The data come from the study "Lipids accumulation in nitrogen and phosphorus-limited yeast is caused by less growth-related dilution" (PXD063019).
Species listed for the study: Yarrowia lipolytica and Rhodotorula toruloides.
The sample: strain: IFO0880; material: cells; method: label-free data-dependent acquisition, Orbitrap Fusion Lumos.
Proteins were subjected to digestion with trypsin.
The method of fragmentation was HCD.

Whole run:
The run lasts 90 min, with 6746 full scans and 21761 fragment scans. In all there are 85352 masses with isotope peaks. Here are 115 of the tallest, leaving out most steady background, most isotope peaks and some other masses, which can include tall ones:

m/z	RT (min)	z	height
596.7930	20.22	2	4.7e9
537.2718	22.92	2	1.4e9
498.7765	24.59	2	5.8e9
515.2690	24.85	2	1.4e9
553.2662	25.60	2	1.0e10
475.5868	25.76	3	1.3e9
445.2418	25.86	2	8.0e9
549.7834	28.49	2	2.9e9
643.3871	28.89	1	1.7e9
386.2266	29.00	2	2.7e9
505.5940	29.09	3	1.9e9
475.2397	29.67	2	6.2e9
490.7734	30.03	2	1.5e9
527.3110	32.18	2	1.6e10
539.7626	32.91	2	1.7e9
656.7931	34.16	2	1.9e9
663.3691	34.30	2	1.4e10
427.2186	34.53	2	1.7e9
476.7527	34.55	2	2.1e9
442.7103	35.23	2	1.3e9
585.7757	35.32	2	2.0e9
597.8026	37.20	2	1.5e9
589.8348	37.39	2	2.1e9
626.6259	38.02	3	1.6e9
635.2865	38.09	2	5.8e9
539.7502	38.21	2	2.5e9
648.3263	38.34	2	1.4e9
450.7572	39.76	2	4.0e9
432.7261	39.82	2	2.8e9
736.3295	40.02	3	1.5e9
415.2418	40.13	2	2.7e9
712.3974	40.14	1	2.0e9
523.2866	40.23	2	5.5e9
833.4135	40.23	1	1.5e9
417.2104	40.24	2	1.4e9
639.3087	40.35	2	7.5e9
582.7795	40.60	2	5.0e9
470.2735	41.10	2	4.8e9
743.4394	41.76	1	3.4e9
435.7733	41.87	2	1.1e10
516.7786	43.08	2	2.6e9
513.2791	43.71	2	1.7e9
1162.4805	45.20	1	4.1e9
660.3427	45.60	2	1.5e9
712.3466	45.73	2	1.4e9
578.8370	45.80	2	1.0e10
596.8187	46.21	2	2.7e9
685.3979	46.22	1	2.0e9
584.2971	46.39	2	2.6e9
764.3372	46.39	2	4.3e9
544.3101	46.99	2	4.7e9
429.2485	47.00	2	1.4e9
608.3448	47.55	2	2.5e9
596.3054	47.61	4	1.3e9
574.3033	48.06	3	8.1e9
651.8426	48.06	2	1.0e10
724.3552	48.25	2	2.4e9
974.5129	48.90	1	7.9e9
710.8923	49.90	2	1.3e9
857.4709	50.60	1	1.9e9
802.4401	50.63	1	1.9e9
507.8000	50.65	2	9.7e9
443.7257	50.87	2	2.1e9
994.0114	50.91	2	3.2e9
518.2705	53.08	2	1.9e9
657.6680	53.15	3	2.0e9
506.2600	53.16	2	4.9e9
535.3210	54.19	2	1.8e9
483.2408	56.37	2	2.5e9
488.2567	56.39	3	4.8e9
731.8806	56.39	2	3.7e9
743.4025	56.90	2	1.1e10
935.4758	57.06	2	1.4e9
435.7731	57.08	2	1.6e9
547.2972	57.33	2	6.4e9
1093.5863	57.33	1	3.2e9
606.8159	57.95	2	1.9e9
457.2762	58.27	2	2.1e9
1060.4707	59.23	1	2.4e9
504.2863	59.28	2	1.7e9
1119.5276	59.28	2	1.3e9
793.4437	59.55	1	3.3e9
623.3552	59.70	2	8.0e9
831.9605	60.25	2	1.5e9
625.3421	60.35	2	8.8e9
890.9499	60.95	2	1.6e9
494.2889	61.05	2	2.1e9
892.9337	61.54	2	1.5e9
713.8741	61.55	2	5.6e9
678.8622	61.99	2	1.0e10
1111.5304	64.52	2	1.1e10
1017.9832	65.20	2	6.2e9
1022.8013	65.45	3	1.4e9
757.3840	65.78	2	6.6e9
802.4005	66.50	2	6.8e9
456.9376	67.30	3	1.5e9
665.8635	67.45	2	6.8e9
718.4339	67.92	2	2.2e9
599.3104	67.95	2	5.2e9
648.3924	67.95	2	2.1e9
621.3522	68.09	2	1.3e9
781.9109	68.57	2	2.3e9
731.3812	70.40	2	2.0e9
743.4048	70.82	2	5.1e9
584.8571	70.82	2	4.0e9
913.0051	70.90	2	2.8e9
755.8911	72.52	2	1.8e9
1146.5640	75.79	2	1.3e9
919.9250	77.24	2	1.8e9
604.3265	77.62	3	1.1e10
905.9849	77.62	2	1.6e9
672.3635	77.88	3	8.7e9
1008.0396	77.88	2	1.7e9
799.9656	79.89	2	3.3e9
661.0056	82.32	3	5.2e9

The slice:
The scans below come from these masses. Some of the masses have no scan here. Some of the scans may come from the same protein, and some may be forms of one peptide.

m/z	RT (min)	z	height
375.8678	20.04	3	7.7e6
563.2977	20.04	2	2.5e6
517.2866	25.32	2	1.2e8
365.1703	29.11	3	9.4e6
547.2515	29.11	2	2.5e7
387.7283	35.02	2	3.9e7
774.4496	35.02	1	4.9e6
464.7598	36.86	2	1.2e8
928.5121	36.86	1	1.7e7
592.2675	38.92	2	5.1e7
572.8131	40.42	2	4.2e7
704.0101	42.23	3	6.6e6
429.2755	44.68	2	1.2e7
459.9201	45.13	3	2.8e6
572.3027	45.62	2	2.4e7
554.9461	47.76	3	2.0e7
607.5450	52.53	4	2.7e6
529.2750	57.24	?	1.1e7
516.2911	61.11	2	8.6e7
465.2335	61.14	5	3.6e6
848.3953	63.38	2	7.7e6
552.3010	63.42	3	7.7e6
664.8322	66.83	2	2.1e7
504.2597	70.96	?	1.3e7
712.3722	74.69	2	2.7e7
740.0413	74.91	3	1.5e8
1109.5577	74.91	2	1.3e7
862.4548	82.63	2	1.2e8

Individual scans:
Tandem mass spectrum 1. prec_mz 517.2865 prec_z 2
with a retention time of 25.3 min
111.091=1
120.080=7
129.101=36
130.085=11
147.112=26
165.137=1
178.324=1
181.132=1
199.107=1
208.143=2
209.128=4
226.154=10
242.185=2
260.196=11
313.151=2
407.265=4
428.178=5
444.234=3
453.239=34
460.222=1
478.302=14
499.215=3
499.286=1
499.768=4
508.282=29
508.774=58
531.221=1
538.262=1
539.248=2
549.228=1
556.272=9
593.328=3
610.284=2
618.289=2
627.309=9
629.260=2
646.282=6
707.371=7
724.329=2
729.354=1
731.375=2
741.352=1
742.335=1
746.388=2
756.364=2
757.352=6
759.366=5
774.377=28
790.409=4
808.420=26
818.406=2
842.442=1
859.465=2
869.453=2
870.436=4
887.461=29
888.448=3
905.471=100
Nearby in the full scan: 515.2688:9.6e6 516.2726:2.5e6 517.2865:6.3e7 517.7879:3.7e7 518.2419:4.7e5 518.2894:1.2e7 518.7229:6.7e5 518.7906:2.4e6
Matched peaks: 147.112 (y1 +K) | 260.196 (y2 +L) | 407.265 (y3 +F) | 478.302 (y4 +A) | 593.328 (y5 +D) | 707.371 (y6 +N) | 808.420 (y7 +T) | 905.471 (y8 +P) | 453.239 (y8^2+) | 226.154 (b2 +KP) | 556.272 (b5 +TND) | 627.309 (b6 +A) | 774.377 (b7 +F) | 887.461 (b8 +L) | 444.234 (b8^2+) | 129.101 (y1-H2O) | 130.085 (y1-NH3) | 242.185 (y2-H2O) | 790.409 (y7-H2O) | 888.448 (y8-NH3) | 208.143 (b2-H2O) | 209.128 (b2-NH3) | 538.262 (b5-H2O) | 539.248 (b5-NH3) | 610.284 (b6-NH3) | 756.364 (b7-H2O) | 757.352 (b7-NH3) | 869.453 (b8-H2O) | 870.436 (b8-NH3) | 859.465 (a8) | 508.282 (p-H2O^2+) | 508.774 (p-NH3^2+) | 199.107 (int PT) | 313.151 (int PTN) | 428.178 (int PTND) | 499.215 (int PTNDA) | 646.282 (int PTNDAF) | 120.080 (imm(F))
Ranked matches: {"KPTNDAFLK": "near certain"}

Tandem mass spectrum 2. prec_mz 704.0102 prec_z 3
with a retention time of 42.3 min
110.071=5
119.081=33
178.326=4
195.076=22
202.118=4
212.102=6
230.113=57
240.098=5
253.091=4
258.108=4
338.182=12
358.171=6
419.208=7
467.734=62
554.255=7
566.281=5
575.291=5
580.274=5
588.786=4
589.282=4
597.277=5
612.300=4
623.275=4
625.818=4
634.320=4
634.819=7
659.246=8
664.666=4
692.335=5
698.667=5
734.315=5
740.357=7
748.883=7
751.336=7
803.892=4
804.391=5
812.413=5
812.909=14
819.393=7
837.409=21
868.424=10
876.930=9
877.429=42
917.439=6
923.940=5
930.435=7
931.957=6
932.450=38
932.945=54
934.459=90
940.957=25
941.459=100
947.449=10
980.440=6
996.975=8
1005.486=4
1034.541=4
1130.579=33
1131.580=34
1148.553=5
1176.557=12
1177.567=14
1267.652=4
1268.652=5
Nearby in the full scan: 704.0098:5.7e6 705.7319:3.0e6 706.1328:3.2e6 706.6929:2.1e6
Matched peaks: 338.182 (y2 +YR) | 554.255 (y4 +SE) | 740.357 (y6 +SV) | 837.409 (y7 +P) | 419.208 (y7^2+) | 934.459 (y8 +P) | 467.734 (y8^2+) | 1130.579 (y10 +PV) | 1267.652 (y11 +H) | 634.320 (y11^2+) | 812.413 (y14^2+ +QID) | 876.930 (y15^2+ +E) | 940.957 (y16^2+ +Q) | 230.113 (b2 +TQ) | 358.171 (b3 +Q) | 980.440 (b8) | 1176.557 (b10 +PV) | 588.786 (b10^2+) | 819.393 (y7-H2O) | 917.439 (y8-NH3) | 803.892 (y14-NH3^2+) | 868.424 (y15-NH3^2+) | 931.957 (y16-H2O^2+) | 932.450 (y16-NH3^2+) | 212.102 (b2-H2O) | 580.274 (b10-NH3^2+) | 202.118 (a2) | 240.098 (int QE-H2O) | 253.091 (int DH) | 258.108 (int QE) | 110.071 (imm(H)) | 804.391 (y14-NH3^2+ M+1) | 932.945 (y16-NH3^2+ M+1) | 1131.580 (y10 M+1) | 1177.567 (b10 M+1) | 1268.652 (y11 M+1)
Ranked matches: {"TQQEQIDHPVPPSVSEYR": "near certain"}

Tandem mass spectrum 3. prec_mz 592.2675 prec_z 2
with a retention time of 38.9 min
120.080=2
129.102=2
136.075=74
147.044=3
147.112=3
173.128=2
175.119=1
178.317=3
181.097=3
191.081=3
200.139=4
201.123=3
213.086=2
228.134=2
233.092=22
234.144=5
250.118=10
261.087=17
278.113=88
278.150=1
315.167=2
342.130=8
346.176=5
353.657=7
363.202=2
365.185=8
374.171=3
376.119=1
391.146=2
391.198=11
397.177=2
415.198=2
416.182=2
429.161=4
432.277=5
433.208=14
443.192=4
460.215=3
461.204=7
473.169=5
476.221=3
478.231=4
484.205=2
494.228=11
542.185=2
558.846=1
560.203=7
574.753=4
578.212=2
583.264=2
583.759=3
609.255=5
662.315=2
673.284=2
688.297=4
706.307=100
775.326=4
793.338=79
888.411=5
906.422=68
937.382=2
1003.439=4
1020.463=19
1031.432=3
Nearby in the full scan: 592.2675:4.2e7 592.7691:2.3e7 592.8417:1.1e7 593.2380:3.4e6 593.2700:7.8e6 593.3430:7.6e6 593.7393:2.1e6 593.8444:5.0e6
Matched peaks: 147.112 (y1 +K) | 234.144 (y2 +S) | 365.185 (y3 +M) | 494.228 (y4 +E) | 609.255 (y5 +D) | 706.307 (y6 +P) | 353.657 (y6^2+) | 793.338 (y7 +S) | 397.177 (y7^2+) | 906.422 (y8 +L) | 1020.463 (y9 +N) | 278.113 (b2 +YN) | 391.198 (b3 +L) | 478.231 (b4 +S) | 129.102 (y1-H2O) | 476.221 (y4-H2O) | 688.297 (y6-H2O) | 775.326 (y7-H2O) | 888.411 (y8-H2O) | 1003.439 (y9-NH3) | 261.087 (b2-NH3) | 374.171 (b3-NH3) | 460.215 (b4-H2O) | 461.204 (b4-NH3) | 673.284 (b6-NH3) | 250.118 (a2) | 363.202 (a3) | 583.264 (p-H2O^2+) | 583.759 (p-NH3^2+) | 173.128 (int LS-CO) | 200.139 (int NL-CO) | 201.123 (int LS) | 213.086 (int PD) | 228.134 (int NL) | 315.167 (int NLS) | 342.130 (int PDE) | 376.119 (int DEM) | 429.161 (int SPDE) | 473.169 (int PDEM) | 560.203 (int PDEMS) | 136.075 (imm(Y))
Ranked matches: {"YNLSPDEMSK": "near certain"}

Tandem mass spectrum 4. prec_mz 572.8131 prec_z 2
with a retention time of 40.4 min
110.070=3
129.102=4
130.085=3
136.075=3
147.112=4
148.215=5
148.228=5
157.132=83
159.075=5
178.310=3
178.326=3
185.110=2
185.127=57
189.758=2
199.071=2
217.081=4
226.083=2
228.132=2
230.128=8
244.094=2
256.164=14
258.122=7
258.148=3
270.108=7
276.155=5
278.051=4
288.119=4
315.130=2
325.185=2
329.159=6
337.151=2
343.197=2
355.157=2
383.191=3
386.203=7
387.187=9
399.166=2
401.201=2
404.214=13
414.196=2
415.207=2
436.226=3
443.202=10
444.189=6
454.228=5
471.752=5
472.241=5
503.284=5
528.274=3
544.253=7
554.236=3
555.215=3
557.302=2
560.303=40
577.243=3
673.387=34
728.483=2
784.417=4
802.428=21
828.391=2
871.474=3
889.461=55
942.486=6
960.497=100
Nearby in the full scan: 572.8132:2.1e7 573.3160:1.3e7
Matched peaks: 147.112 (y1 +K) | 276.155 (y2 +E) | 404.214 (y3 +Q) | 503.284 (y4 +V) | 560.303 (y5 +G) | 673.387 (y6 +L) | 802.428 (y7 +E) | 889.461 (y8 +S) | 960.497 (y9 +A) | 185.127 (b2 +AL) | 256.164 (b3 +A) | 343.197 (b4 +S) | 472.241 (b5 +E) | 129.102 (y1-H2O) | 130.085 (y1-NH3) | 386.203 (y3-H2O) | 387.187 (y3-NH3) | 784.417 (y7-H2O) | 436.226 (y8-H2O^2+) | 942.486 (y9-H2O) | 471.752 (y9-H2O^2+) | 325.185 (b4-H2O) | 454.228 (b5-H2O) | 157.132 (a2) | 159.075 (int AS) | 199.071 (int SE-H2O) | 217.081 (int SE) | 228.132 (int VQ) | 270.108 (int ASE-H2O) | 288.119 (int ASE) | 401.201 (int LASE) | 414.196 (int GVQE)
Ranked matches: {"ALASELGVQEK": "near certain"}

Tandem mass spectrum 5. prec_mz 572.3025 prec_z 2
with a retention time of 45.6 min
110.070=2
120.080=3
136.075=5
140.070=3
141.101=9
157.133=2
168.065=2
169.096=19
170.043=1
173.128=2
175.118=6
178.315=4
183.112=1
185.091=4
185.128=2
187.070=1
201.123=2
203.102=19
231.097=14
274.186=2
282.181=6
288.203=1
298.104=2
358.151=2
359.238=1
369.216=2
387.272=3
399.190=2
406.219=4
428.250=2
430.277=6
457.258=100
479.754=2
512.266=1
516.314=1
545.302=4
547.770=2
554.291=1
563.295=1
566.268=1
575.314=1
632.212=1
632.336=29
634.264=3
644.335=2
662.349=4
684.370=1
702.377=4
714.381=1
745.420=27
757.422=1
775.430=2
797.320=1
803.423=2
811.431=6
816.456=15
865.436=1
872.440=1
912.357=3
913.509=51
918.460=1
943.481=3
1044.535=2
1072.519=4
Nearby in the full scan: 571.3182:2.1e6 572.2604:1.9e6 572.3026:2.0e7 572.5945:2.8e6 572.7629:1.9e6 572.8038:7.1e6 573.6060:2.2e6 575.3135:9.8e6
Matched peaks: 175.118 (y1 +R) | 359.238 (y3 +LA) | 430.277 (y4 +A) | 545.302 (y5 +D) | 632.336 (y6 +S) | 745.420 (y7 +I) | 816.456 (y8 +A) | 913.509 (y9 +P) | 457.258 (y9^2+) | 231.097 (b2 +TE) | 399.190 (b4 +PA) | 512.266 (b5 +I) | 203.102 (a2) | 563.295 (p-H2O^2+) | 141.101 (int PA-CO) | 157.133 (int AI-CO) | 169.096 (int PA) | 173.128 (int IS-CO) | 183.112 (int IS-H2O) | 185.128 (int AI) | 187.070 (int DA) | 201.123 (int IS) | 282.181 (int PAI)
Ranked matches: {"TEPAISDALAR": "near certain"}
Probably mixed in: YGHFEYDTEGEIVR (3+), giving 274.186 (y2) | 358.151 (b3) | 387.272 (y3) | 516.314 (y4) | 634.264 (b5) | 702.377 (y6) | 797.320 (b6) | 803.423 (y7) | 912.357 (b7)

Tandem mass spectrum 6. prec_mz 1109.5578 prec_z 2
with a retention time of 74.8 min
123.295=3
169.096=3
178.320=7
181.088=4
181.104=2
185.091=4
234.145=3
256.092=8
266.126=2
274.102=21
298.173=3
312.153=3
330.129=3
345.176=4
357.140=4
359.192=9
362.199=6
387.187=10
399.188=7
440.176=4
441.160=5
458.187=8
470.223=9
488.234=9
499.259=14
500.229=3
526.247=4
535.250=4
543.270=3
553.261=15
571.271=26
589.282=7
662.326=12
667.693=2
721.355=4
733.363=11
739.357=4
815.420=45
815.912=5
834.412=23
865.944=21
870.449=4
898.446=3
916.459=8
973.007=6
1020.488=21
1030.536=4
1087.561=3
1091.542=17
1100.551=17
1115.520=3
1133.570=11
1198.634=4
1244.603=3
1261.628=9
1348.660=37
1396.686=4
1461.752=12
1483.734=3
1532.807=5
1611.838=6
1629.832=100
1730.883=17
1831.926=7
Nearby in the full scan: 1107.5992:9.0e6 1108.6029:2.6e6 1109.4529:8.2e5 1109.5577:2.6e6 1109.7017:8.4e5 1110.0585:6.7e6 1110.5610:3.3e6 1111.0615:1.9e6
Matched peaks: 234.145 (y2 +SK) | 362.199 (y3 +Q) | 499.259 (y4 +H) | 662.326 (y5 +Y) | 733.363 (y6 +A) | 834.412 (y7 +T) | 1020.488 (y8 +W) | 1133.570 (y9 +L) | 1261.628 (y10 +Q) | 1348.660 (y11 +S) | 1461.752 (y12 +L) | 1629.832 (y14 +PA) | 815.420 (y14^2+) | 1730.883 (y15 +T) | 865.944 (y15^2+) | 1831.926 (y16 +T) | 916.459 (y16^2+) | 973.007 (y17^2+ +L) | 1030.536 (y18^2+ +D) | 274.102 (b3 +ASD) | 387.187 (b4 +L) | 488.234 (b5 +T) | 589.282 (b6 +T) | 870.449 (b9 +PAL) | 1198.634 (b12 +SQL) | 345.176 (y3-NH3) | 1244.603 (y10-NH3) | 1611.838 (y14-H2O) | 256.092 (b3-H2O) | 470.223 (b5-H2O) | 571.271 (b6-H2O) | 739.357 (b8-H2O) | 359.192 (a4) | 1100.551 (p-H2O^2+) | 169.096 (int PA) | 266.126 (int HQ)
Ranked matches: {"ASDLTTPALSQLWTAYHQSK": "near certain"}

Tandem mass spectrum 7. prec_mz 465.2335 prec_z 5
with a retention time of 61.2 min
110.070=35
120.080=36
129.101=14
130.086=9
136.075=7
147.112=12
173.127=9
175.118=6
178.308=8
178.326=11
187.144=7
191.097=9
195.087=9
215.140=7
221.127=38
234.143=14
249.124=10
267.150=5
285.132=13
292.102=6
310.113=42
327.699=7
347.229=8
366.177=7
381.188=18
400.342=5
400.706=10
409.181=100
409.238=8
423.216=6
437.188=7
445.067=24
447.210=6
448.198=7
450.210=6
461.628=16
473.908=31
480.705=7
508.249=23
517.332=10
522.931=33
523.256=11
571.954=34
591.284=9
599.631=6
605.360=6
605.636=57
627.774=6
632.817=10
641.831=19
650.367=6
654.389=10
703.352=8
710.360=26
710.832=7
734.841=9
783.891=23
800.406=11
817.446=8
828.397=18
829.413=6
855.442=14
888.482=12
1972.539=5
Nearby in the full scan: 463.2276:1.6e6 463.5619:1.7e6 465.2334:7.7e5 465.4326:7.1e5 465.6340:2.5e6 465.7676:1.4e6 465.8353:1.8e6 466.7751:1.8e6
Matched peaks: 147.112 (y1 +K) | 234.143 (y2 +S) | 347.229 (y3 +L) | 517.332 (y5 +GL) | 654.389 (y6 +H) | 327.699 (y6^2+) | 817.446 (y7 +Y) | 888.482 (y8 +A) | 641.831 (y12^2+) | 710.360 (y13^2+ +H) | 473.908 (y13^3+) | 783.891 (y14^2+ +F) | 522.931 (y14^3+) | 571.954 (y15^3+ +F) | 605.636 (y16^3+ +T) | 195.087 (b2 +HG) | 310.113 (b3 +D) | 409.181 (b4 +V) | 508.249 (b5 +V) | 129.101 (y1-H2O) | 130.086 (y1-NH3) | 632.817 (y12-H2O^2+) | 292.102 (b3-H2O) | 591.284 (b6-H2O) | 381.188 (a4) | 461.628 (p-H2O^5+) | 221.127 (int TF-CO) | 249.124 (int TF) | 285.132 (int FH) | 110.070 (imm(H)) | 120.080 (imm(F)) | 136.075 (imm(Y))
Ranked matches: {"HGDVVTFFHEAGHAYHGLLSK": "near certain"}

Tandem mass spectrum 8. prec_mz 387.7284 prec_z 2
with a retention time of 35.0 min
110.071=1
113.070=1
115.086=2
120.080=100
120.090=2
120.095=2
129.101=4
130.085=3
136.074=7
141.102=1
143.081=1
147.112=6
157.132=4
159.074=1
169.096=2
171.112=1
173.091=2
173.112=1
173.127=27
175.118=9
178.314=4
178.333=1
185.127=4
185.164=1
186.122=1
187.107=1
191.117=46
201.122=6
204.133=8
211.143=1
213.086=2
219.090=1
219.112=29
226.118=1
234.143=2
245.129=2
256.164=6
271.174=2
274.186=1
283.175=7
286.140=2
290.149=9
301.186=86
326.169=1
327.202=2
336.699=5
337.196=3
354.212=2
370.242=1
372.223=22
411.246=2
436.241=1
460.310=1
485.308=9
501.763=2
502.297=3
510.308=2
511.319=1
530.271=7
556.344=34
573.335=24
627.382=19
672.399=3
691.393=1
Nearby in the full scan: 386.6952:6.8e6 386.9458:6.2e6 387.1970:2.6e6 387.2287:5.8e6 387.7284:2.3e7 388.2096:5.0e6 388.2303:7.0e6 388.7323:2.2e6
Matched peaks: 147.112 (y1 +K) | 204.133 (y2 +G) | 301.186 (y3 +P) | 372.223 (y4 +A) | 485.308 (y5 +L) | 556.344 (y6 +A) | 627.382 (y7 +A) | 219.112 (b2 +FA) | 290.149 (b3 +A) | 129.101 (y1-H2O) | 130.085 (y1-NH3) | 186.122 (y2-H2O) | 187.107 (y2-NH3) | 283.175 (y3-H2O) | 354.212 (y4-H2O) | 191.117 (a2) | 115.086 (int AA-CO) | 141.102 (int AP-CO) | 143.081 (int AA) | 157.132 (int AL-CO) | 169.096 (int AP) | 185.127 (int AL) | 226.118 (int APG) | 256.164 (int AAL) | 327.202 (int AALA) | 120.080 (imm(F))
Ranked matches: {"FAALAPGK": "near certain"}

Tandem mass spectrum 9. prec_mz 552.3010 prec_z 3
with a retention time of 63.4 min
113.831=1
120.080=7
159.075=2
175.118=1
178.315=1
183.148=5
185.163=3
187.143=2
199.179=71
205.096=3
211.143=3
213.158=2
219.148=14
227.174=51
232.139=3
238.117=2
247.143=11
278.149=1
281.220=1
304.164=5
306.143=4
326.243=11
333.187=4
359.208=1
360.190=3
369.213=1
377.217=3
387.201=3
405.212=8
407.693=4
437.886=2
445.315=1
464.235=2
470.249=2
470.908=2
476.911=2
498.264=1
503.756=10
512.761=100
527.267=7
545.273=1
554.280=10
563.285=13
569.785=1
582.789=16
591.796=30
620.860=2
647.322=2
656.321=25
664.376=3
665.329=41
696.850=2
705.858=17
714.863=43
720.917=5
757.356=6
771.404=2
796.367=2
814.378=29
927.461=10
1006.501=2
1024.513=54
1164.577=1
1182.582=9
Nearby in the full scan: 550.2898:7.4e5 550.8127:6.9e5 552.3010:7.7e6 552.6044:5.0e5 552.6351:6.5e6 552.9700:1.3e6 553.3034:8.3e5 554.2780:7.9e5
Matched peaks: 175.118 (y1 +R) | 232.139 (y2 +G) | 333.187 (y3 +T) | 470.249 (y4 +H) | 527.267 (y5 +G) | 757.356 (y7 +TE) | 814.378 (y8 +G) | 407.693 (y8^2+) | 927.461 (y9 +L) | 464.235 (y9^2+) | 1024.513 (y10 +P) | 512.761 (y10^2+) | 563.285 (y11^2+ +T) | 1182.582 (y12 +G) | 591.796 (y12^2+) | 665.329 (y13^2+ +F) | 714.863 (y14^2+ +V) | 476.911 (y14^3+) | 771.404 (y15^2+ +I) | 227.174 (b2 +LI) | 326.243 (b3 +V) | 796.367 (y8-H2O) | 1006.501 (y10-H2O) | 503.756 (y10-H2O^2+) | 554.280 (y11-H2O^2+) | 1164.577 (y12-H2O) | 582.789 (y12-H2O^2+) | 705.858 (y14-H2O^2+) | 199.179 (a2) | 159.075 (int GT) | 183.148 (int PL-CO) | 185.163 (int IV-CO) | 205.096 (int FG) | 211.143 (int PL) | 213.158 (int IV) | 219.148 (int VF-CO) | 247.143 (int VF) | 304.164 (int VFG) | 306.143 (int FGT) | 369.213 (int GTPL) | 405.212 (int VFGT) | 120.080 (imm(F))
Ranked matches: {"LIVFGTPLGTEGHTGR": "near certain"}

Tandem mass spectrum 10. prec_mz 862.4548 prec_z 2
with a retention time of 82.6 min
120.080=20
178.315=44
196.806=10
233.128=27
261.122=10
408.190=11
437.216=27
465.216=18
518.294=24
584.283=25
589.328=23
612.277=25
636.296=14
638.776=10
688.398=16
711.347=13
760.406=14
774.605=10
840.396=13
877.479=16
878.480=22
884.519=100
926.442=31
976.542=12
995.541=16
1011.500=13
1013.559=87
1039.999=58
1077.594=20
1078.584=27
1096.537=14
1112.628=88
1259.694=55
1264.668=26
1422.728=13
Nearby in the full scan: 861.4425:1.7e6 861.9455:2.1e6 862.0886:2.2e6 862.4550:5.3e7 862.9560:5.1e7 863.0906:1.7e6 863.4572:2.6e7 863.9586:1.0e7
Matched peaks: 518.294 (y5) | 589.328 (y6 +A) | 688.398 (y7 +V) | 884.519 (y9 +PV) | 1013.559 (y10 +E) | 1112.628 (y11 +V) | 1259.694 (y12 +F) | 760.406 (y14^2+ +PY) | 465.216 (b4) | 612.277 (b5 +F) | 711.347 (b6 +V) | 840.396 (b7 +E) | 995.541 (y10-H2O) | 437.216 (a4) | 584.283 (a5) | 233.128 (int PY-CO) | 261.122 (int PY) | 408.190 (int PYF) | 636.296 (int PYFVE) | 120.080 (imm(F))
Ranked matches: {"FGPYFVEPVVAGLNSK": "near certain"}

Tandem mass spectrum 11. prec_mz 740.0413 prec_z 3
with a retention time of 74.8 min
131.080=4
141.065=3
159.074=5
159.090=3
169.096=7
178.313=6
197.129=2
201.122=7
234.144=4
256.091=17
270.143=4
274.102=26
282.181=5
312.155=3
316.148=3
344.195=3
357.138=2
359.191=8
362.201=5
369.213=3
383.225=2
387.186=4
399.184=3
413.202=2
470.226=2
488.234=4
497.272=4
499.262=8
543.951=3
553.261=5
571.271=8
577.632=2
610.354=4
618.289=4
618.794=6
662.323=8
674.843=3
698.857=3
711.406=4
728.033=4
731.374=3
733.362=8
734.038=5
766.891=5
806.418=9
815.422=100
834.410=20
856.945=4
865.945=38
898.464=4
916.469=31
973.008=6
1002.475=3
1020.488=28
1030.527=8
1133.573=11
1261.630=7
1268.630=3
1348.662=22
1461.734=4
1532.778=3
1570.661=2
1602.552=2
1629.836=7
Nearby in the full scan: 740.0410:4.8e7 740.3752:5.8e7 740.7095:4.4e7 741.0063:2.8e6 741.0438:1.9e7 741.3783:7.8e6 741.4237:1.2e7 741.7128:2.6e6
Same neutral mass as scan 6, at another charge and at about the same time. Recurring here: that scan's y11, y12, y14, y14^2+, y15^2+, y16^2+, y17^2+ and y18^2+.
Matched peaks: 234.144 (y2 +SK) | 362.201 (y3 +Q) | 499.262 (y4 +H) | 662.323 (y5 +Y) | 733.362 (y6 +A) | 834.410 (y7 +T) | 1020.488 (y8 +W) | 1133.573 (y9 +L) | 1261.630 (y10 +Q) | 1348.662 (y11 +S) | 1461.734 (y12 +L) | 731.374 (y12^2+) | 1532.778 (y13 +A) | 766.891 (y13^2+) | 1629.836 (y14 +P) | 815.422 (y14^2+) | 865.945 (y15^2+ +T) | 916.469 (y16^2+ +T) | 973.008 (y17^2+ +L) | 1030.527 (y18^2+ +D) | 159.074 (b2 +AS) | 274.102 (b3 +D) | 387.186 (b4 +L) | 488.234 (b5 +T) | 344.195 (y3-H2O) | 1002.475 (y8-H2O) | 806.418 (y14-H2O^2+) | 856.945 (y15-H2O^2+) | 141.065 (b2-H2O) | 256.091 (b3-H2O) | 470.226 (b5-H2O) | 571.271 (b6-H2O) | 131.080 (a2) | 359.191 (a4) | 734.038 (p-H2O^3+) | 169.096 (int PA) | 201.122 (int LS) | 270.143 (int TPA) | 282.181 (int PAL) | 316.148 (int SDL) | 369.213 (int PALS) | 383.225 (int TPAL) | 497.272 (int PALSQ) | 610.354 (int PALSQL) | 159.090 (imm(W))
Ranked matches: {"ASDLTTPALSQLWTAYHQSK": "near certain"}

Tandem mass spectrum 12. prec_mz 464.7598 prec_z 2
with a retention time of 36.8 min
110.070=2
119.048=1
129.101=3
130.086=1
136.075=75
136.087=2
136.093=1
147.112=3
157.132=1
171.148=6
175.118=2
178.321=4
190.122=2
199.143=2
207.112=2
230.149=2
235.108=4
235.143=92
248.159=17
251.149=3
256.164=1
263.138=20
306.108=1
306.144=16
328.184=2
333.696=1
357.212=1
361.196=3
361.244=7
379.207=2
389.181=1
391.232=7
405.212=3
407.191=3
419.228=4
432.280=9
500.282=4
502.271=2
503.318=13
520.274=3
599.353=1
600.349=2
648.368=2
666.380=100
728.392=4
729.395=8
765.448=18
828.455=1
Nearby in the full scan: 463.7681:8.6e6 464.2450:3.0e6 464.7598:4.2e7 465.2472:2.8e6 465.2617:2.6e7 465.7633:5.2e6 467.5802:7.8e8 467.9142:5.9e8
Matched peaks: 147.112 (y1 +K) | 248.159 (y2 +T) | 361.244 (y3 +I) | 432.280 (y4 +A) | 503.318 (y5 +A) | 666.380 (y6 +Y) | 333.696 (y6^2+) | 765.448 (y7 +V) | 263.138 (b2 +YV) | 129.101 (y1-H2O) | 130.086 (y1-NH3) | 230.149 (y2-H2O) | 648.368 (y6-H2O) | 235.143 (a2) | 207.112 (int YA-CO) | 235.108 (int YA) | 256.164 (int AAI) | 306.144 (int YAA) | 357.212 (int AAIT) | 405.212 (int VYAA) | 419.228 (int YAAI) | 136.075 (imm(Y))
Ranked matches: {"YVYAAITK": "near certain"}

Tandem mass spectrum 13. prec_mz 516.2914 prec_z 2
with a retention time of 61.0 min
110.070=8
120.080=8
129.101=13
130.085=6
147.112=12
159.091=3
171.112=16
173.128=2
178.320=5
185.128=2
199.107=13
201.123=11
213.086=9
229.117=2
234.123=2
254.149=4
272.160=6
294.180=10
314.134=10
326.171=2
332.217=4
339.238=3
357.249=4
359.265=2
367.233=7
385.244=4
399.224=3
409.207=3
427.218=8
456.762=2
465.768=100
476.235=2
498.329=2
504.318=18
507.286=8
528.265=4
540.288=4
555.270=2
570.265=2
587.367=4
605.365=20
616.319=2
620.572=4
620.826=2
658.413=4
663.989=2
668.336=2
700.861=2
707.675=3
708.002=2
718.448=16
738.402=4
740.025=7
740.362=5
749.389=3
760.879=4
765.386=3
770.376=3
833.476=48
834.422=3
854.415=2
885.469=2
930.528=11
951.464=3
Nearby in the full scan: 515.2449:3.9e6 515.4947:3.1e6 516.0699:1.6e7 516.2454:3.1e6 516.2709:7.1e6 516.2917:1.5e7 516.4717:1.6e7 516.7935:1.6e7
Matched peaks: 147.112 (y1 +K) | 294.180 (y2 +F) | 504.318 (y4 +PI) | 605.365 (y5 +T) | 718.448 (y6 +I) | 833.476 (y7 +D) | 930.528 (y8 +P) | 465.768 (y8^2+) | 199.107 (b2 +TP) | 314.134 (b3 +D) | 427.218 (b4 +I) | 528.265 (b5 +T) | 738.402 (b7 +PI) | 885.469 (b8 +F) | 129.101 (y1-H2O) | 130.085 (y1-NH3) | 456.762 (y8-H2O^2+) | 409.207 (b4-H2O) | 171.112 (a2) | 399.224 (a4) | 507.286 (p-H2O^2+) | 201.123 (int DI-CO) | 213.086 (int PD) | 229.117 (int DI) | 326.171 (int PDI) | 120.080 (imm(F))
Ranked matches: {"TPDITPIFK": "near certain"}

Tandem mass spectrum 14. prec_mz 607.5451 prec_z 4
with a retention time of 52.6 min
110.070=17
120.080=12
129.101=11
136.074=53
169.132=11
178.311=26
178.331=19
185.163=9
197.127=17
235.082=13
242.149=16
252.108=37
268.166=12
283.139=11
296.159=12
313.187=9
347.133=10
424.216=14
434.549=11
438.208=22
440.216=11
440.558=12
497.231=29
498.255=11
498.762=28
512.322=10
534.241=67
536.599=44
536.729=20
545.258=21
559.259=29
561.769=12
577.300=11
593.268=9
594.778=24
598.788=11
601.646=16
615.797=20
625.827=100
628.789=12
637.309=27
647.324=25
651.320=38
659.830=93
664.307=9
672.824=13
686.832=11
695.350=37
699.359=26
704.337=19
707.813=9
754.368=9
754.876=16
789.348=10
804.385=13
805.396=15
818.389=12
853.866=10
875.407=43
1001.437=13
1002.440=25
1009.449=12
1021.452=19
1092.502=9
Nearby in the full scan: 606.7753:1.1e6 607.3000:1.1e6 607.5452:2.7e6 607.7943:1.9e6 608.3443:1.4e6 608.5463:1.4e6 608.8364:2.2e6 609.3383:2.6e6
Matched peaks: none
Ranked matches: unassigned

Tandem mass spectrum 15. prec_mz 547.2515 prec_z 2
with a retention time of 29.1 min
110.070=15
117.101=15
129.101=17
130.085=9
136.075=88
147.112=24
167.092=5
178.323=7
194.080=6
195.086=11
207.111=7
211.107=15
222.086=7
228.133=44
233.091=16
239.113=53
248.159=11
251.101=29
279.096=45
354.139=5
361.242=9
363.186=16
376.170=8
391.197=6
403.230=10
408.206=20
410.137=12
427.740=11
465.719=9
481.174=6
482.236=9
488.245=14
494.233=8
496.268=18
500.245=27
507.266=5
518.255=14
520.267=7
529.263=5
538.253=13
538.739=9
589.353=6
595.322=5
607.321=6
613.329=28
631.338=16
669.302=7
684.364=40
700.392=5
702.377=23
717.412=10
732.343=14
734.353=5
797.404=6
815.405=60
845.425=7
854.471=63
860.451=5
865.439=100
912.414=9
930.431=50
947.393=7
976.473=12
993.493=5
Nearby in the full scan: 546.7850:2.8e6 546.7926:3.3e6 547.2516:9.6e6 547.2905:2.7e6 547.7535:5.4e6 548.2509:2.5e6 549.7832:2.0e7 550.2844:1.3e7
Matched peaks: 147.112 (y1 +K) | 363.186 (y3 +TD) | 500.245 (y4 +H) | 613.329 (y5 +L) | 684.364 (y6 +A) | 815.405 (y7 +M) | 408.206 (y7^2+) | 930.431 (y8 +D) | 465.719 (y8^2+) | 279.096 (b2 +YD) | 410.137 (b3 +M) | 481.174 (b4 +A) | 947.393 (b8) | 129.101 (y1-H2O) | 130.085 (y1-NH3) | 482.236 (y4-H2O) | 595.322 (y5-H2O) | 912.414 (y8-H2O) | 251.101 (a2) | 538.739 (p-NH3^2+) | 239.113 (int HT) | 354.139 (int HTD) | 110.070 (imm(H)) | 136.075 (imm(Y))
Ranked matches: {"YDMALHTDK": "near certain"}

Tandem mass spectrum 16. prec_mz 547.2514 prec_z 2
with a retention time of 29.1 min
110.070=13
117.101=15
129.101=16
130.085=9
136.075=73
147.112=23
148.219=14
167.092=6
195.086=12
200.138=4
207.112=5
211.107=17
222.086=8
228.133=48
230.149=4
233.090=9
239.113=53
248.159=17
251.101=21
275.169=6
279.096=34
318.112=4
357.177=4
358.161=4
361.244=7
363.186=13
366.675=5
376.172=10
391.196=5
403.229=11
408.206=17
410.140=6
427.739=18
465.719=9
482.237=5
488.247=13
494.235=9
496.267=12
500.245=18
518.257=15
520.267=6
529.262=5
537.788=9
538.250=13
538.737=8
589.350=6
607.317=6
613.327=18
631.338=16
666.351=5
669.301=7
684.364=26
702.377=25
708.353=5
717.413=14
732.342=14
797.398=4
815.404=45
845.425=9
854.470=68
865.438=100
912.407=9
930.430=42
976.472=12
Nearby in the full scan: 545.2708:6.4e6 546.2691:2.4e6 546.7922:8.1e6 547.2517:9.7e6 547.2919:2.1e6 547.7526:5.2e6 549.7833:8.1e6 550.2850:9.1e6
The same precursor as scan 15 and at about the same time. The peaks in common include scan 15's y3, y4, y5, y6, y7, y7^2+, y8 and y8^2+.
Matched peaks: 147.112 (y1 +K) | 363.186 (y3 +TD) | 500.245 (y4 +H) | 613.327 (y5 +L) | 684.364 (y6 +A) | 815.404 (y7 +M) | 408.206 (y7^2+) | 930.430 (y8 +D) | 465.719 (y8^2+) | 279.096 (b2 +YD) | 410.140 (b3 +M) | 129.101 (y1-H2O) | 130.085 (y1-NH3) | 482.237 (y4-H2O) | 666.351 (y6-H2O) | 797.398 (y7-H2O) | 251.101 (a2) | 538.250 (p-H2O^2+) | 538.737 (p-NH3^2+) | 318.112 (int DMA) | 110.070 (imm(H)) | 136.075 (imm(Y))
Ranked matches: {"YDMALHTDK": "very likely"}

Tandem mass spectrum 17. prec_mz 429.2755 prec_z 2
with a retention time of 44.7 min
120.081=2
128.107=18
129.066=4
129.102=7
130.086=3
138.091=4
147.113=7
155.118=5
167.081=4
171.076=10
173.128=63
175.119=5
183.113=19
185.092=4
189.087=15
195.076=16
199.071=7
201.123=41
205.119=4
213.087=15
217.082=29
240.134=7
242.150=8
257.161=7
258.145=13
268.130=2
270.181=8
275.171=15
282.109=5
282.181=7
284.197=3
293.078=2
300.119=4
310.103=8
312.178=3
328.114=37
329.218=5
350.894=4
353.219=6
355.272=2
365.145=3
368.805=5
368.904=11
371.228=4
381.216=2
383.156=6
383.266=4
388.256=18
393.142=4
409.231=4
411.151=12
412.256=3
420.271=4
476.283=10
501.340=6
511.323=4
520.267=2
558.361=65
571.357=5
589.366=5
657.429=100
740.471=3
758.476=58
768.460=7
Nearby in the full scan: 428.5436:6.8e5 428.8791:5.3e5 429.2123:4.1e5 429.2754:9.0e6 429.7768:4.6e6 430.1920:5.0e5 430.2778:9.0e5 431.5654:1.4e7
Matched peaks: 147.113 (y1 +K) | 275.171 (y2 +Q) | 388.256 (y3 +L) | 501.340 (y4 +I) | 558.361 (y5 +G) | 657.429 (y6 +V) | 329.218 (y6^2+) | 758.476 (y7 +T) | 201.123 (b2 +VT) | 129.102 (y1-H2O) | 130.086 (y1-NH3) | 257.161 (y2-H2O) | 258.145 (y2-NH3) | 371.228 (y3-NH3) | 740.471 (y7-H2O) | 183.113 (b2-H2O) | 282.181 (b3-H2O) | 173.128 (a2) | 420.271 (p-H2O^2+) | 242.150 (int LQ) | 270.181 (int VGI) | 284.197 (int GIL) | 383.266 (int VGIL) | 412.256 (int GILQ)
Ranked matches: {"VTVGILQK": "near certain"}

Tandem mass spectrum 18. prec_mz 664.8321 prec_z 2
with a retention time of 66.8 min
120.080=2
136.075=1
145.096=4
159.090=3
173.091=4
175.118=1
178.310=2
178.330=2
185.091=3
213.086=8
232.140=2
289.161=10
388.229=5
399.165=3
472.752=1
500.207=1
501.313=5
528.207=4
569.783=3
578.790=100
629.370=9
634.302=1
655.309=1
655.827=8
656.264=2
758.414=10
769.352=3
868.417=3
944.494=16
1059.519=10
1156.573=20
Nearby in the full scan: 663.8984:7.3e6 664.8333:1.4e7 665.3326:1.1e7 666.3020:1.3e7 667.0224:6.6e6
Matched peaks: 175.118 (y1 +R) | 232.140 (y2 +G) | 289.161 (y3 +G) | 388.229 (y4 +V) | 501.313 (y5 +L) | 629.370 (y6 +Q) | 758.414 (y7 +E) | 944.494 (y8 +W) | 472.752 (y8^2+) | 1059.519 (y9 +D) | 1156.573 (y10 +P) | 578.790 (y10^2+) | 173.091 (b2 +AT) | 569.783 (y10-H2O^2+) | 145.096 (a2) | 655.827 (p-H2O^2+) | 185.091 (int PD-CO) | 213.086 (int PD) | 399.165 (int PDW) | 528.207 (int PDWE) | 656.264 (int PDWEQ) | 769.352 (int PDWEQL) | 159.090 (imm(W))
Ranked matches: {"ATPDWEQLVGGR": "near certain"}

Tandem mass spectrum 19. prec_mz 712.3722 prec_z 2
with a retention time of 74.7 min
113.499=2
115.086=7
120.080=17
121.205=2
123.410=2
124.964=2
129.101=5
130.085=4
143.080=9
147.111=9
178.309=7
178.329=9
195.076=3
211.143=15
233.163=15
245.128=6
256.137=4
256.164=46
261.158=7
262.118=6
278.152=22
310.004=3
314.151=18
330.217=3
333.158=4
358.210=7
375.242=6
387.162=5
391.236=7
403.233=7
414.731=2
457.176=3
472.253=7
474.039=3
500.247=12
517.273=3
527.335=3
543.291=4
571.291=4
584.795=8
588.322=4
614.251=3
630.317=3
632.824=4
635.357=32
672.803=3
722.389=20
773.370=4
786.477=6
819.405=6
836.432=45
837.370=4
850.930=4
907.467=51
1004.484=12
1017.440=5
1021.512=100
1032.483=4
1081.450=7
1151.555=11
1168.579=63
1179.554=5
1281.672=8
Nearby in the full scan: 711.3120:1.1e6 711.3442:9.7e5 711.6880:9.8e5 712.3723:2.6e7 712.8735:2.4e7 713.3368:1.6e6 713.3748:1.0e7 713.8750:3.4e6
Matched peaks: 147.111 (y1 +K) | 278.152 (y2 +M) | 391.236 (y3 +I) | 635.357 (y5 +PF) | 722.389 (y6 +S) | 836.432 (y7 +N) | 907.467 (y8 +A) | 1021.512 (y9 +N) | 1168.579 (y10 +F) | 584.795 (y10^2+) | 1281.672 (y11 +L) | 143.080 (b2 +AA) | 256.164 (b3 +L) | 403.233 (b4 +F) | 517.273 (b5 +N) | 129.101 (y1-H2O) | 130.085 (y1-NH3) | 819.405 (y7-NH3) | 1004.484 (y9-NH3) | 1151.555 (y10-NH3) | 632.824 (y11-NH3^2+) | 500.247 (b5-NH3) | 571.291 (b6-NH3) | 115.086 (a2) | 233.163 (int LF-CO) | 245.128 (int PF) | 261.158 (int LF) | 262.118 (int FN) | 333.158 (int FNA) | 358.210 (int PFI) | 387.162 (int NANS) | 120.080 (imm(F))
Ranked matches: {"AALFNANSPFIMK": "near certain"}

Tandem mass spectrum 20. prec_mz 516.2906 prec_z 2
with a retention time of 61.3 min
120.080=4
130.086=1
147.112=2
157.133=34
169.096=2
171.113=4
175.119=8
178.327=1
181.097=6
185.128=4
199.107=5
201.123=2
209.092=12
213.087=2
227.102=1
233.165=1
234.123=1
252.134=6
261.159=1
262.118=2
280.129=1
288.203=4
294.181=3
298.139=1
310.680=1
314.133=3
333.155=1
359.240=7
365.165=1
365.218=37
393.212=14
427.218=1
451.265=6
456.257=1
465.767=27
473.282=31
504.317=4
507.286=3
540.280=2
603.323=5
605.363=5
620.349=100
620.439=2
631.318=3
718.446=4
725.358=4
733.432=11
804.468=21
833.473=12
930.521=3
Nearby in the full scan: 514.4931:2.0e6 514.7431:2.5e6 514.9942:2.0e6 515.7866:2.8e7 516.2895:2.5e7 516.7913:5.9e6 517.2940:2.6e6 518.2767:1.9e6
Same precursor as scan 13 and at about the same time. Shared peaks include that scan's y1, y2, y4, y5, y6, y7, y8 and y8^2+.
Matched peaks: 147.112 (y1 +K) | 294.181 (y2 +F) | 504.317 (y4 +PI) | 605.363 (y5 +T) | 718.446 (y6 +I) | 833.473 (y7 +D) | 930.521 (y8 +P) | 465.767 (y8^2+) | 199.107 (b2 +TP) | 314.133 (b3 +D) | 427.218 (b4 +I) | 130.086 (y1-NH3) | 181.097 (b2-H2O) | 171.113 (a2) | 507.286 (p-H2O^2+) | 120.080 (imm(F))
Ranked matches: {"TPDITPIFK": "near certain"}
Probably mixed in: EPAIFNAIR (2+), giving 175.119 (y1) | 227.102 (b2) | 288.203 (y2) | 298.139 (b3) | 359.240 (y3) | 473.282 (y4) | 620.349 (y5) | 733.432 (y6) | 804.468 (y7)

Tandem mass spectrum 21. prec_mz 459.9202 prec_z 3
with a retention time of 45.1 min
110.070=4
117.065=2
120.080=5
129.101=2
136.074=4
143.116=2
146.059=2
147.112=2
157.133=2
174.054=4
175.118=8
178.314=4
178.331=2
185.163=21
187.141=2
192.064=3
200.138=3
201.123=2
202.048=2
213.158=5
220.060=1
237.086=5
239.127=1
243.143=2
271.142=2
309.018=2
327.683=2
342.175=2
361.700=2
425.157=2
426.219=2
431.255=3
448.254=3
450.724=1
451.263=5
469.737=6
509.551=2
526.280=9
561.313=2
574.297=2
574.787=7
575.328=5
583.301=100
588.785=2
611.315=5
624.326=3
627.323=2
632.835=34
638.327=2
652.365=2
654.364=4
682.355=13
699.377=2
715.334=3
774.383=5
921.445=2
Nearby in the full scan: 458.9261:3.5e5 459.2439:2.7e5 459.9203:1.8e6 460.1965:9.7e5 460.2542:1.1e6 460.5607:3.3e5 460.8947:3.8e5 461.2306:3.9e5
Matched peaks: 175.118 (y1 +R) | 451.263 (y3 +YI) | 361.700 (y5^2+ +RD) | 426.219 (y6^2+ +E) | 469.737 (y7^2+ +S) | 526.280 (y8^2+ +L) | 583.301 (y9^2+ +N) | 632.835 (y10^2+ +V) | 213.158 (b2 +LV) | 921.445 (y7-NH3) | 574.297 (y9-H2O^2+) | 574.787 (y9-NH3^2+) | 624.326 (y10-NH3^2+) | 185.163 (a2) | 201.123 (int LS) | 136.074 (imm(Y))
Ranked matches: {"LVNLSERDYIR": "near certain"}

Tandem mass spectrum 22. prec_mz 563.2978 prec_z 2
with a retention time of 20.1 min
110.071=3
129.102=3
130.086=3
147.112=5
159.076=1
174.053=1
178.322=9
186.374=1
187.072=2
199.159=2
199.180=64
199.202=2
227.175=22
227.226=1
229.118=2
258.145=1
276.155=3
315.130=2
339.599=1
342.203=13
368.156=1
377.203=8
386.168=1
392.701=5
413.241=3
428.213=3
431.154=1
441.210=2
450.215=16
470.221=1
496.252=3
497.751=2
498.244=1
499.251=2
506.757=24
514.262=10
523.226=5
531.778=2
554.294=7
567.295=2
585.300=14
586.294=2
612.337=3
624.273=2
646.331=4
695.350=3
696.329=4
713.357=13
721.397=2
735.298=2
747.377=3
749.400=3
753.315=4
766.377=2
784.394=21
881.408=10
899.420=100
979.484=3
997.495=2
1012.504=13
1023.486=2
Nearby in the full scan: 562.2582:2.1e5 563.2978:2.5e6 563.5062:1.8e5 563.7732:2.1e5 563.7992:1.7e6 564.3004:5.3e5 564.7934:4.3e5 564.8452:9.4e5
Matched peaks: 147.112 (y1 +K) | 276.155 (y2 +E) | 377.203 (y3 +T) | 514.262 (y4 +H) | 585.300 (y5 +A) | 713.357 (y6 +Q) | 784.394 (y7 +A) | 392.701 (y7^2+) | 899.420 (y8 +D) | 450.215 (y8^2+) | 1012.504 (y9 +L) | 506.757 (y9^2+) | 227.175 (b2 +LL) | 342.203 (b3 +D) | 413.241 (b4 +A) | 612.337 (b6 +QA) | 749.400 (b7 +H) | 979.484 (b9 +TE) | 129.102 (y1-H2O) | 130.086 (y1-NH3) | 258.145 (y2-H2O) | 496.252 (y4-H2O) | 567.295 (y5-H2O) | 695.350 (y6-H2O) | 696.329 (y6-NH3) | 766.377 (y7-H2O) | 881.408 (y8-H2O) | 441.210 (y8-H2O^2+) | 497.751 (y9-H2O^2+) | 498.244 (y9-NH3^2+) | 199.180 (a2) | 721.397 (a7) | 554.294 (p-H2O^2+) | 159.076 (int DA-CO) | 187.072 (int DA) | 229.118 (int LD) | 315.130 (int DAQ) | 368.156 (int HTE) | 386.168 (int DAQA) | 428.213 (int LDAQ) | 110.071 (imm(H))
Ranked matches: {"LLDAQAHTEK": "near certain"}

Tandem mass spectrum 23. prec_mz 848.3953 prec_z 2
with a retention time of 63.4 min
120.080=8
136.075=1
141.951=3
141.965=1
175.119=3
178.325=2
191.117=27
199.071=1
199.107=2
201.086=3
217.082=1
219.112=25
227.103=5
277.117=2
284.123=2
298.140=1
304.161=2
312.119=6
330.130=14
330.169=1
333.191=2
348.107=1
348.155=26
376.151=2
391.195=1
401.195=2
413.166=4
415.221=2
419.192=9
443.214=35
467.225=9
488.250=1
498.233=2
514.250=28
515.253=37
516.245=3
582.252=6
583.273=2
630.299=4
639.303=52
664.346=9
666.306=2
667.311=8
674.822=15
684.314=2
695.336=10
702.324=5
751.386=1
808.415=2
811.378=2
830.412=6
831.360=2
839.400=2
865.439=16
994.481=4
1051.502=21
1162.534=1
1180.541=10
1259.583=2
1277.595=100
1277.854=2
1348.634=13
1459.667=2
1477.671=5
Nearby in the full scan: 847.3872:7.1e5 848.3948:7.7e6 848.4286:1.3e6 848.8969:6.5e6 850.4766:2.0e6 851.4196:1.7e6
Matched peaks: 175.119 (y1 +R) | 304.161 (y2 +E) | 467.225 (y3 +Y) | 582.252 (y4 +D) | 695.336 (y5 +L) | 808.415 (y6 +I) | 865.439 (y7 +G) | 994.481 (y8 +E) | 1051.502 (y9 +G) | 1180.541 (y10 +E) | 1277.595 (y11 +P) | 639.303 (y11^2+) | 1348.634 (y12 +A) | 674.822 (y12^2+) | 1477.671 (y13 +E) | 219.112 (b2 +AF) | 348.155 (b3 +E) | 419.192 (b4 +A) | 516.245 (b5 +P) | 1162.534 (y10-H2O) | 1259.583 (y11-H2O) | 630.299 (y11-H2O^2+) | 666.306 (y12-NH3^2+) | 1459.667 (y13-H2O) | 498.233 (b5-H2O) | 191.117 (a2) | 391.195 (a4) | 488.250 (a5) | 199.107 (int PE-CO) | 201.086 (int EA) | 227.103 (int PE) | 277.117 (int FE) | 284.123 (int PEG) | 298.140 (int EAP) | 413.166 (int PEGE) | 583.273 (int PEGEGI) | 120.080 (imm(F)) | 136.075 (imm(Y))
Ranked matches: {"AFEAPEGEGILDYER": "near certain"}

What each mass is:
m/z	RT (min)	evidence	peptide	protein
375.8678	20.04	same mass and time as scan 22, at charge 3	LLDAQAHTEK	BY PROTMAP: gi|342319282|gb|EGU11231.1| Metallopeptidase MepB [Rhodotorula glutinis ATCC 204091] (A0A0K3C5I1)
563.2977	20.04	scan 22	LLDAQAHTEK	BY PROTMAP: gi|342319282|gb|EGU11231.1| Metallopeptidase MepB [Rhodotorula glutinis ATCC 204091] (A0A0K3C5I1)
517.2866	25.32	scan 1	KPTNDAFLK	BY PROTMAP: gi|342319282|gb|EGU11231.1| Metallopeptidase MepB [Rhodotorula glutinis ATCC 204091] (A0A0K3C5I1)
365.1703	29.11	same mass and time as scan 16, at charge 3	YDMALHTDK	BY PROTMAP: gi|342319282|gb|EGU11231.1| Metallopeptidase MepB [Rhodotorula glutinis ATCC 204091] (A0A0K3C5I1)
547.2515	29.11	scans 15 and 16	YDMALHTDK	BY PROTMAP: gi|342319282|gb|EGU11231.1| Metallopeptidase MepB [Rhodotorula glutinis ATCC 204091] (A0A0K3C5I1)
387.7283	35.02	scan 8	FAALAPGK	Short-chain dehydrogenase/reductase SDR family protein (A0A511KJJ1)
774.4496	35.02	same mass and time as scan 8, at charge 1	FAALAPGK	Short-chain dehydrogenase/reductase SDR family protein (A0A511KJJ1)
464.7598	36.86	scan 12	YVYAAITK	Uroporphyrinogen decarboxylase (A0A0K3CIC7)
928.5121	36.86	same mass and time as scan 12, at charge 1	YVYAAITK	Uroporphyrinogen decarboxylase (A0A0K3CIC7)
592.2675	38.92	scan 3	YNLSPDEMSK	BY PROTMAP: gi|342319282|gb|EGU11231.1| Metallopeptidase MepB [Rhodotorula glutinis ATCC 204091] (A0A0K3C5I1)
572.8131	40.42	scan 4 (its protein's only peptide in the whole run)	ALASELGVQEK	GDP-Man:Man(3)GlcNAc(2)-PP-Dol alpha-1,2-mannosyltransferase (A0A0K3CMH0) (rests on one peptide)
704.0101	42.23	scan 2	TQQEQIDHPVPPSVSEYR	Uroporphyrinogen decarboxylase (A0A0K3CIC7)
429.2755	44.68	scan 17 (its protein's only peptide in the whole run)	VTVGILQK	STE/STE11 protein kinase (A0A511KFY3) (rests on one peptide)
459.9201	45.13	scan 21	LVNLSERDYIR	Obg-like ATPase homolog (A0A0K3CMQ5)
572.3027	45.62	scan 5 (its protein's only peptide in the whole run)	TEPAISDALAR	Modifier of rudimentary (Mod(R)) protein-domain containing protein (A0A0K3CCI7) (rests on one peptide)
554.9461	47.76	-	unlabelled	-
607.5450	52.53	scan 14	unlabelled	-
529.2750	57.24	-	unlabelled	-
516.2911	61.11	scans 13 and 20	TPDITPIFK	BY PROTMAP: gi|342319282|gb|EGU11231.1| Metallopeptidase MepB [Rhodotorula glutinis ATCC 204091] (A0A0K3C5I1)
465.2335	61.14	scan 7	HGDVVTFFHEAGHAYHGLLSK	BY PROTMAP: gi|342319282|gb|EGU11231.1| Metallopeptidase MepB [Rhodotorula glutinis ATCC 204091] (A0A0K3C5I1)
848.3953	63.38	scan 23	AFEAPEGEGILDYER	BY PROTMAP: gi|342319282|gb|EGU11231.1| Metallopeptidase MepB [Rhodotorula glutinis ATCC 204091] (A0A0K3C5I1)
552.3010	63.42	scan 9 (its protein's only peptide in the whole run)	LIVFGTPLGTEGHTGR	C-8 sterol isomerase (A0A061B4J6) (rests on one peptide)
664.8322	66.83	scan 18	ATPDWEQLVGGR	RHTO0S06e06480g1_1 (A0A061AW45)
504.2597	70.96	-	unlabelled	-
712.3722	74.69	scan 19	AALFNANSPFIMK	Short-chain dehydrogenase/reductase SDR family protein (A0A511KJJ1)
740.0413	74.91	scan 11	ASDLTTPALSQLWTAYHQSK	RHTO0S06e06480g1_1 (A0A061AW45)
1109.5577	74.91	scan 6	ASDLTTPALSQLWTAYHQSK	RHTO0S06e06480g1_1 (A0A061AW45)
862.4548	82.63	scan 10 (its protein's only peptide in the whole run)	FGPYFVEPVVAGLNSK	Proteasome subunit beta (A0A061AVP2) (rests on one peptide)

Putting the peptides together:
- Scans 1, 3, 7, 13, 15, 16, 20, 22 and 23: 7 peptides of BY PROTMAP: gi|342319282|gb|EGU11231.1| Metallopeptidase MepB [Rhodotorula glutinis ATCC 204091] (FGENESH: predicted gene_1.795, A0A0K3C5I1). These scans cover residues 178-187, 282-290, 534-554, 629-647, 738-746 and 850-864 of its 1268 residues.
- Scans 2 and 12: 2 peptides of Uroporphyrinogen decarboxylase (FGENESH: predicted gene_5.377, A0A0K3CIC7). These scans cover residues 2-19 and 157-164 of its 410 residues.
- Scans 6, 11 and 18: 2 peptides of RHTO0S06e06480g1_1 (RHTO0S_06e06480g, A0A061AW45). These scans cover residues 43-54 and 171-190 of its 366 residues.
- Scans 8 and 19: 2 peptides of Short-chain dehydrogenase/reductase SDR family protein (Rt10032_c08g3651, A0A511KJJ1). These scans cover residues 89-101 and 156-163 of its 245 residues.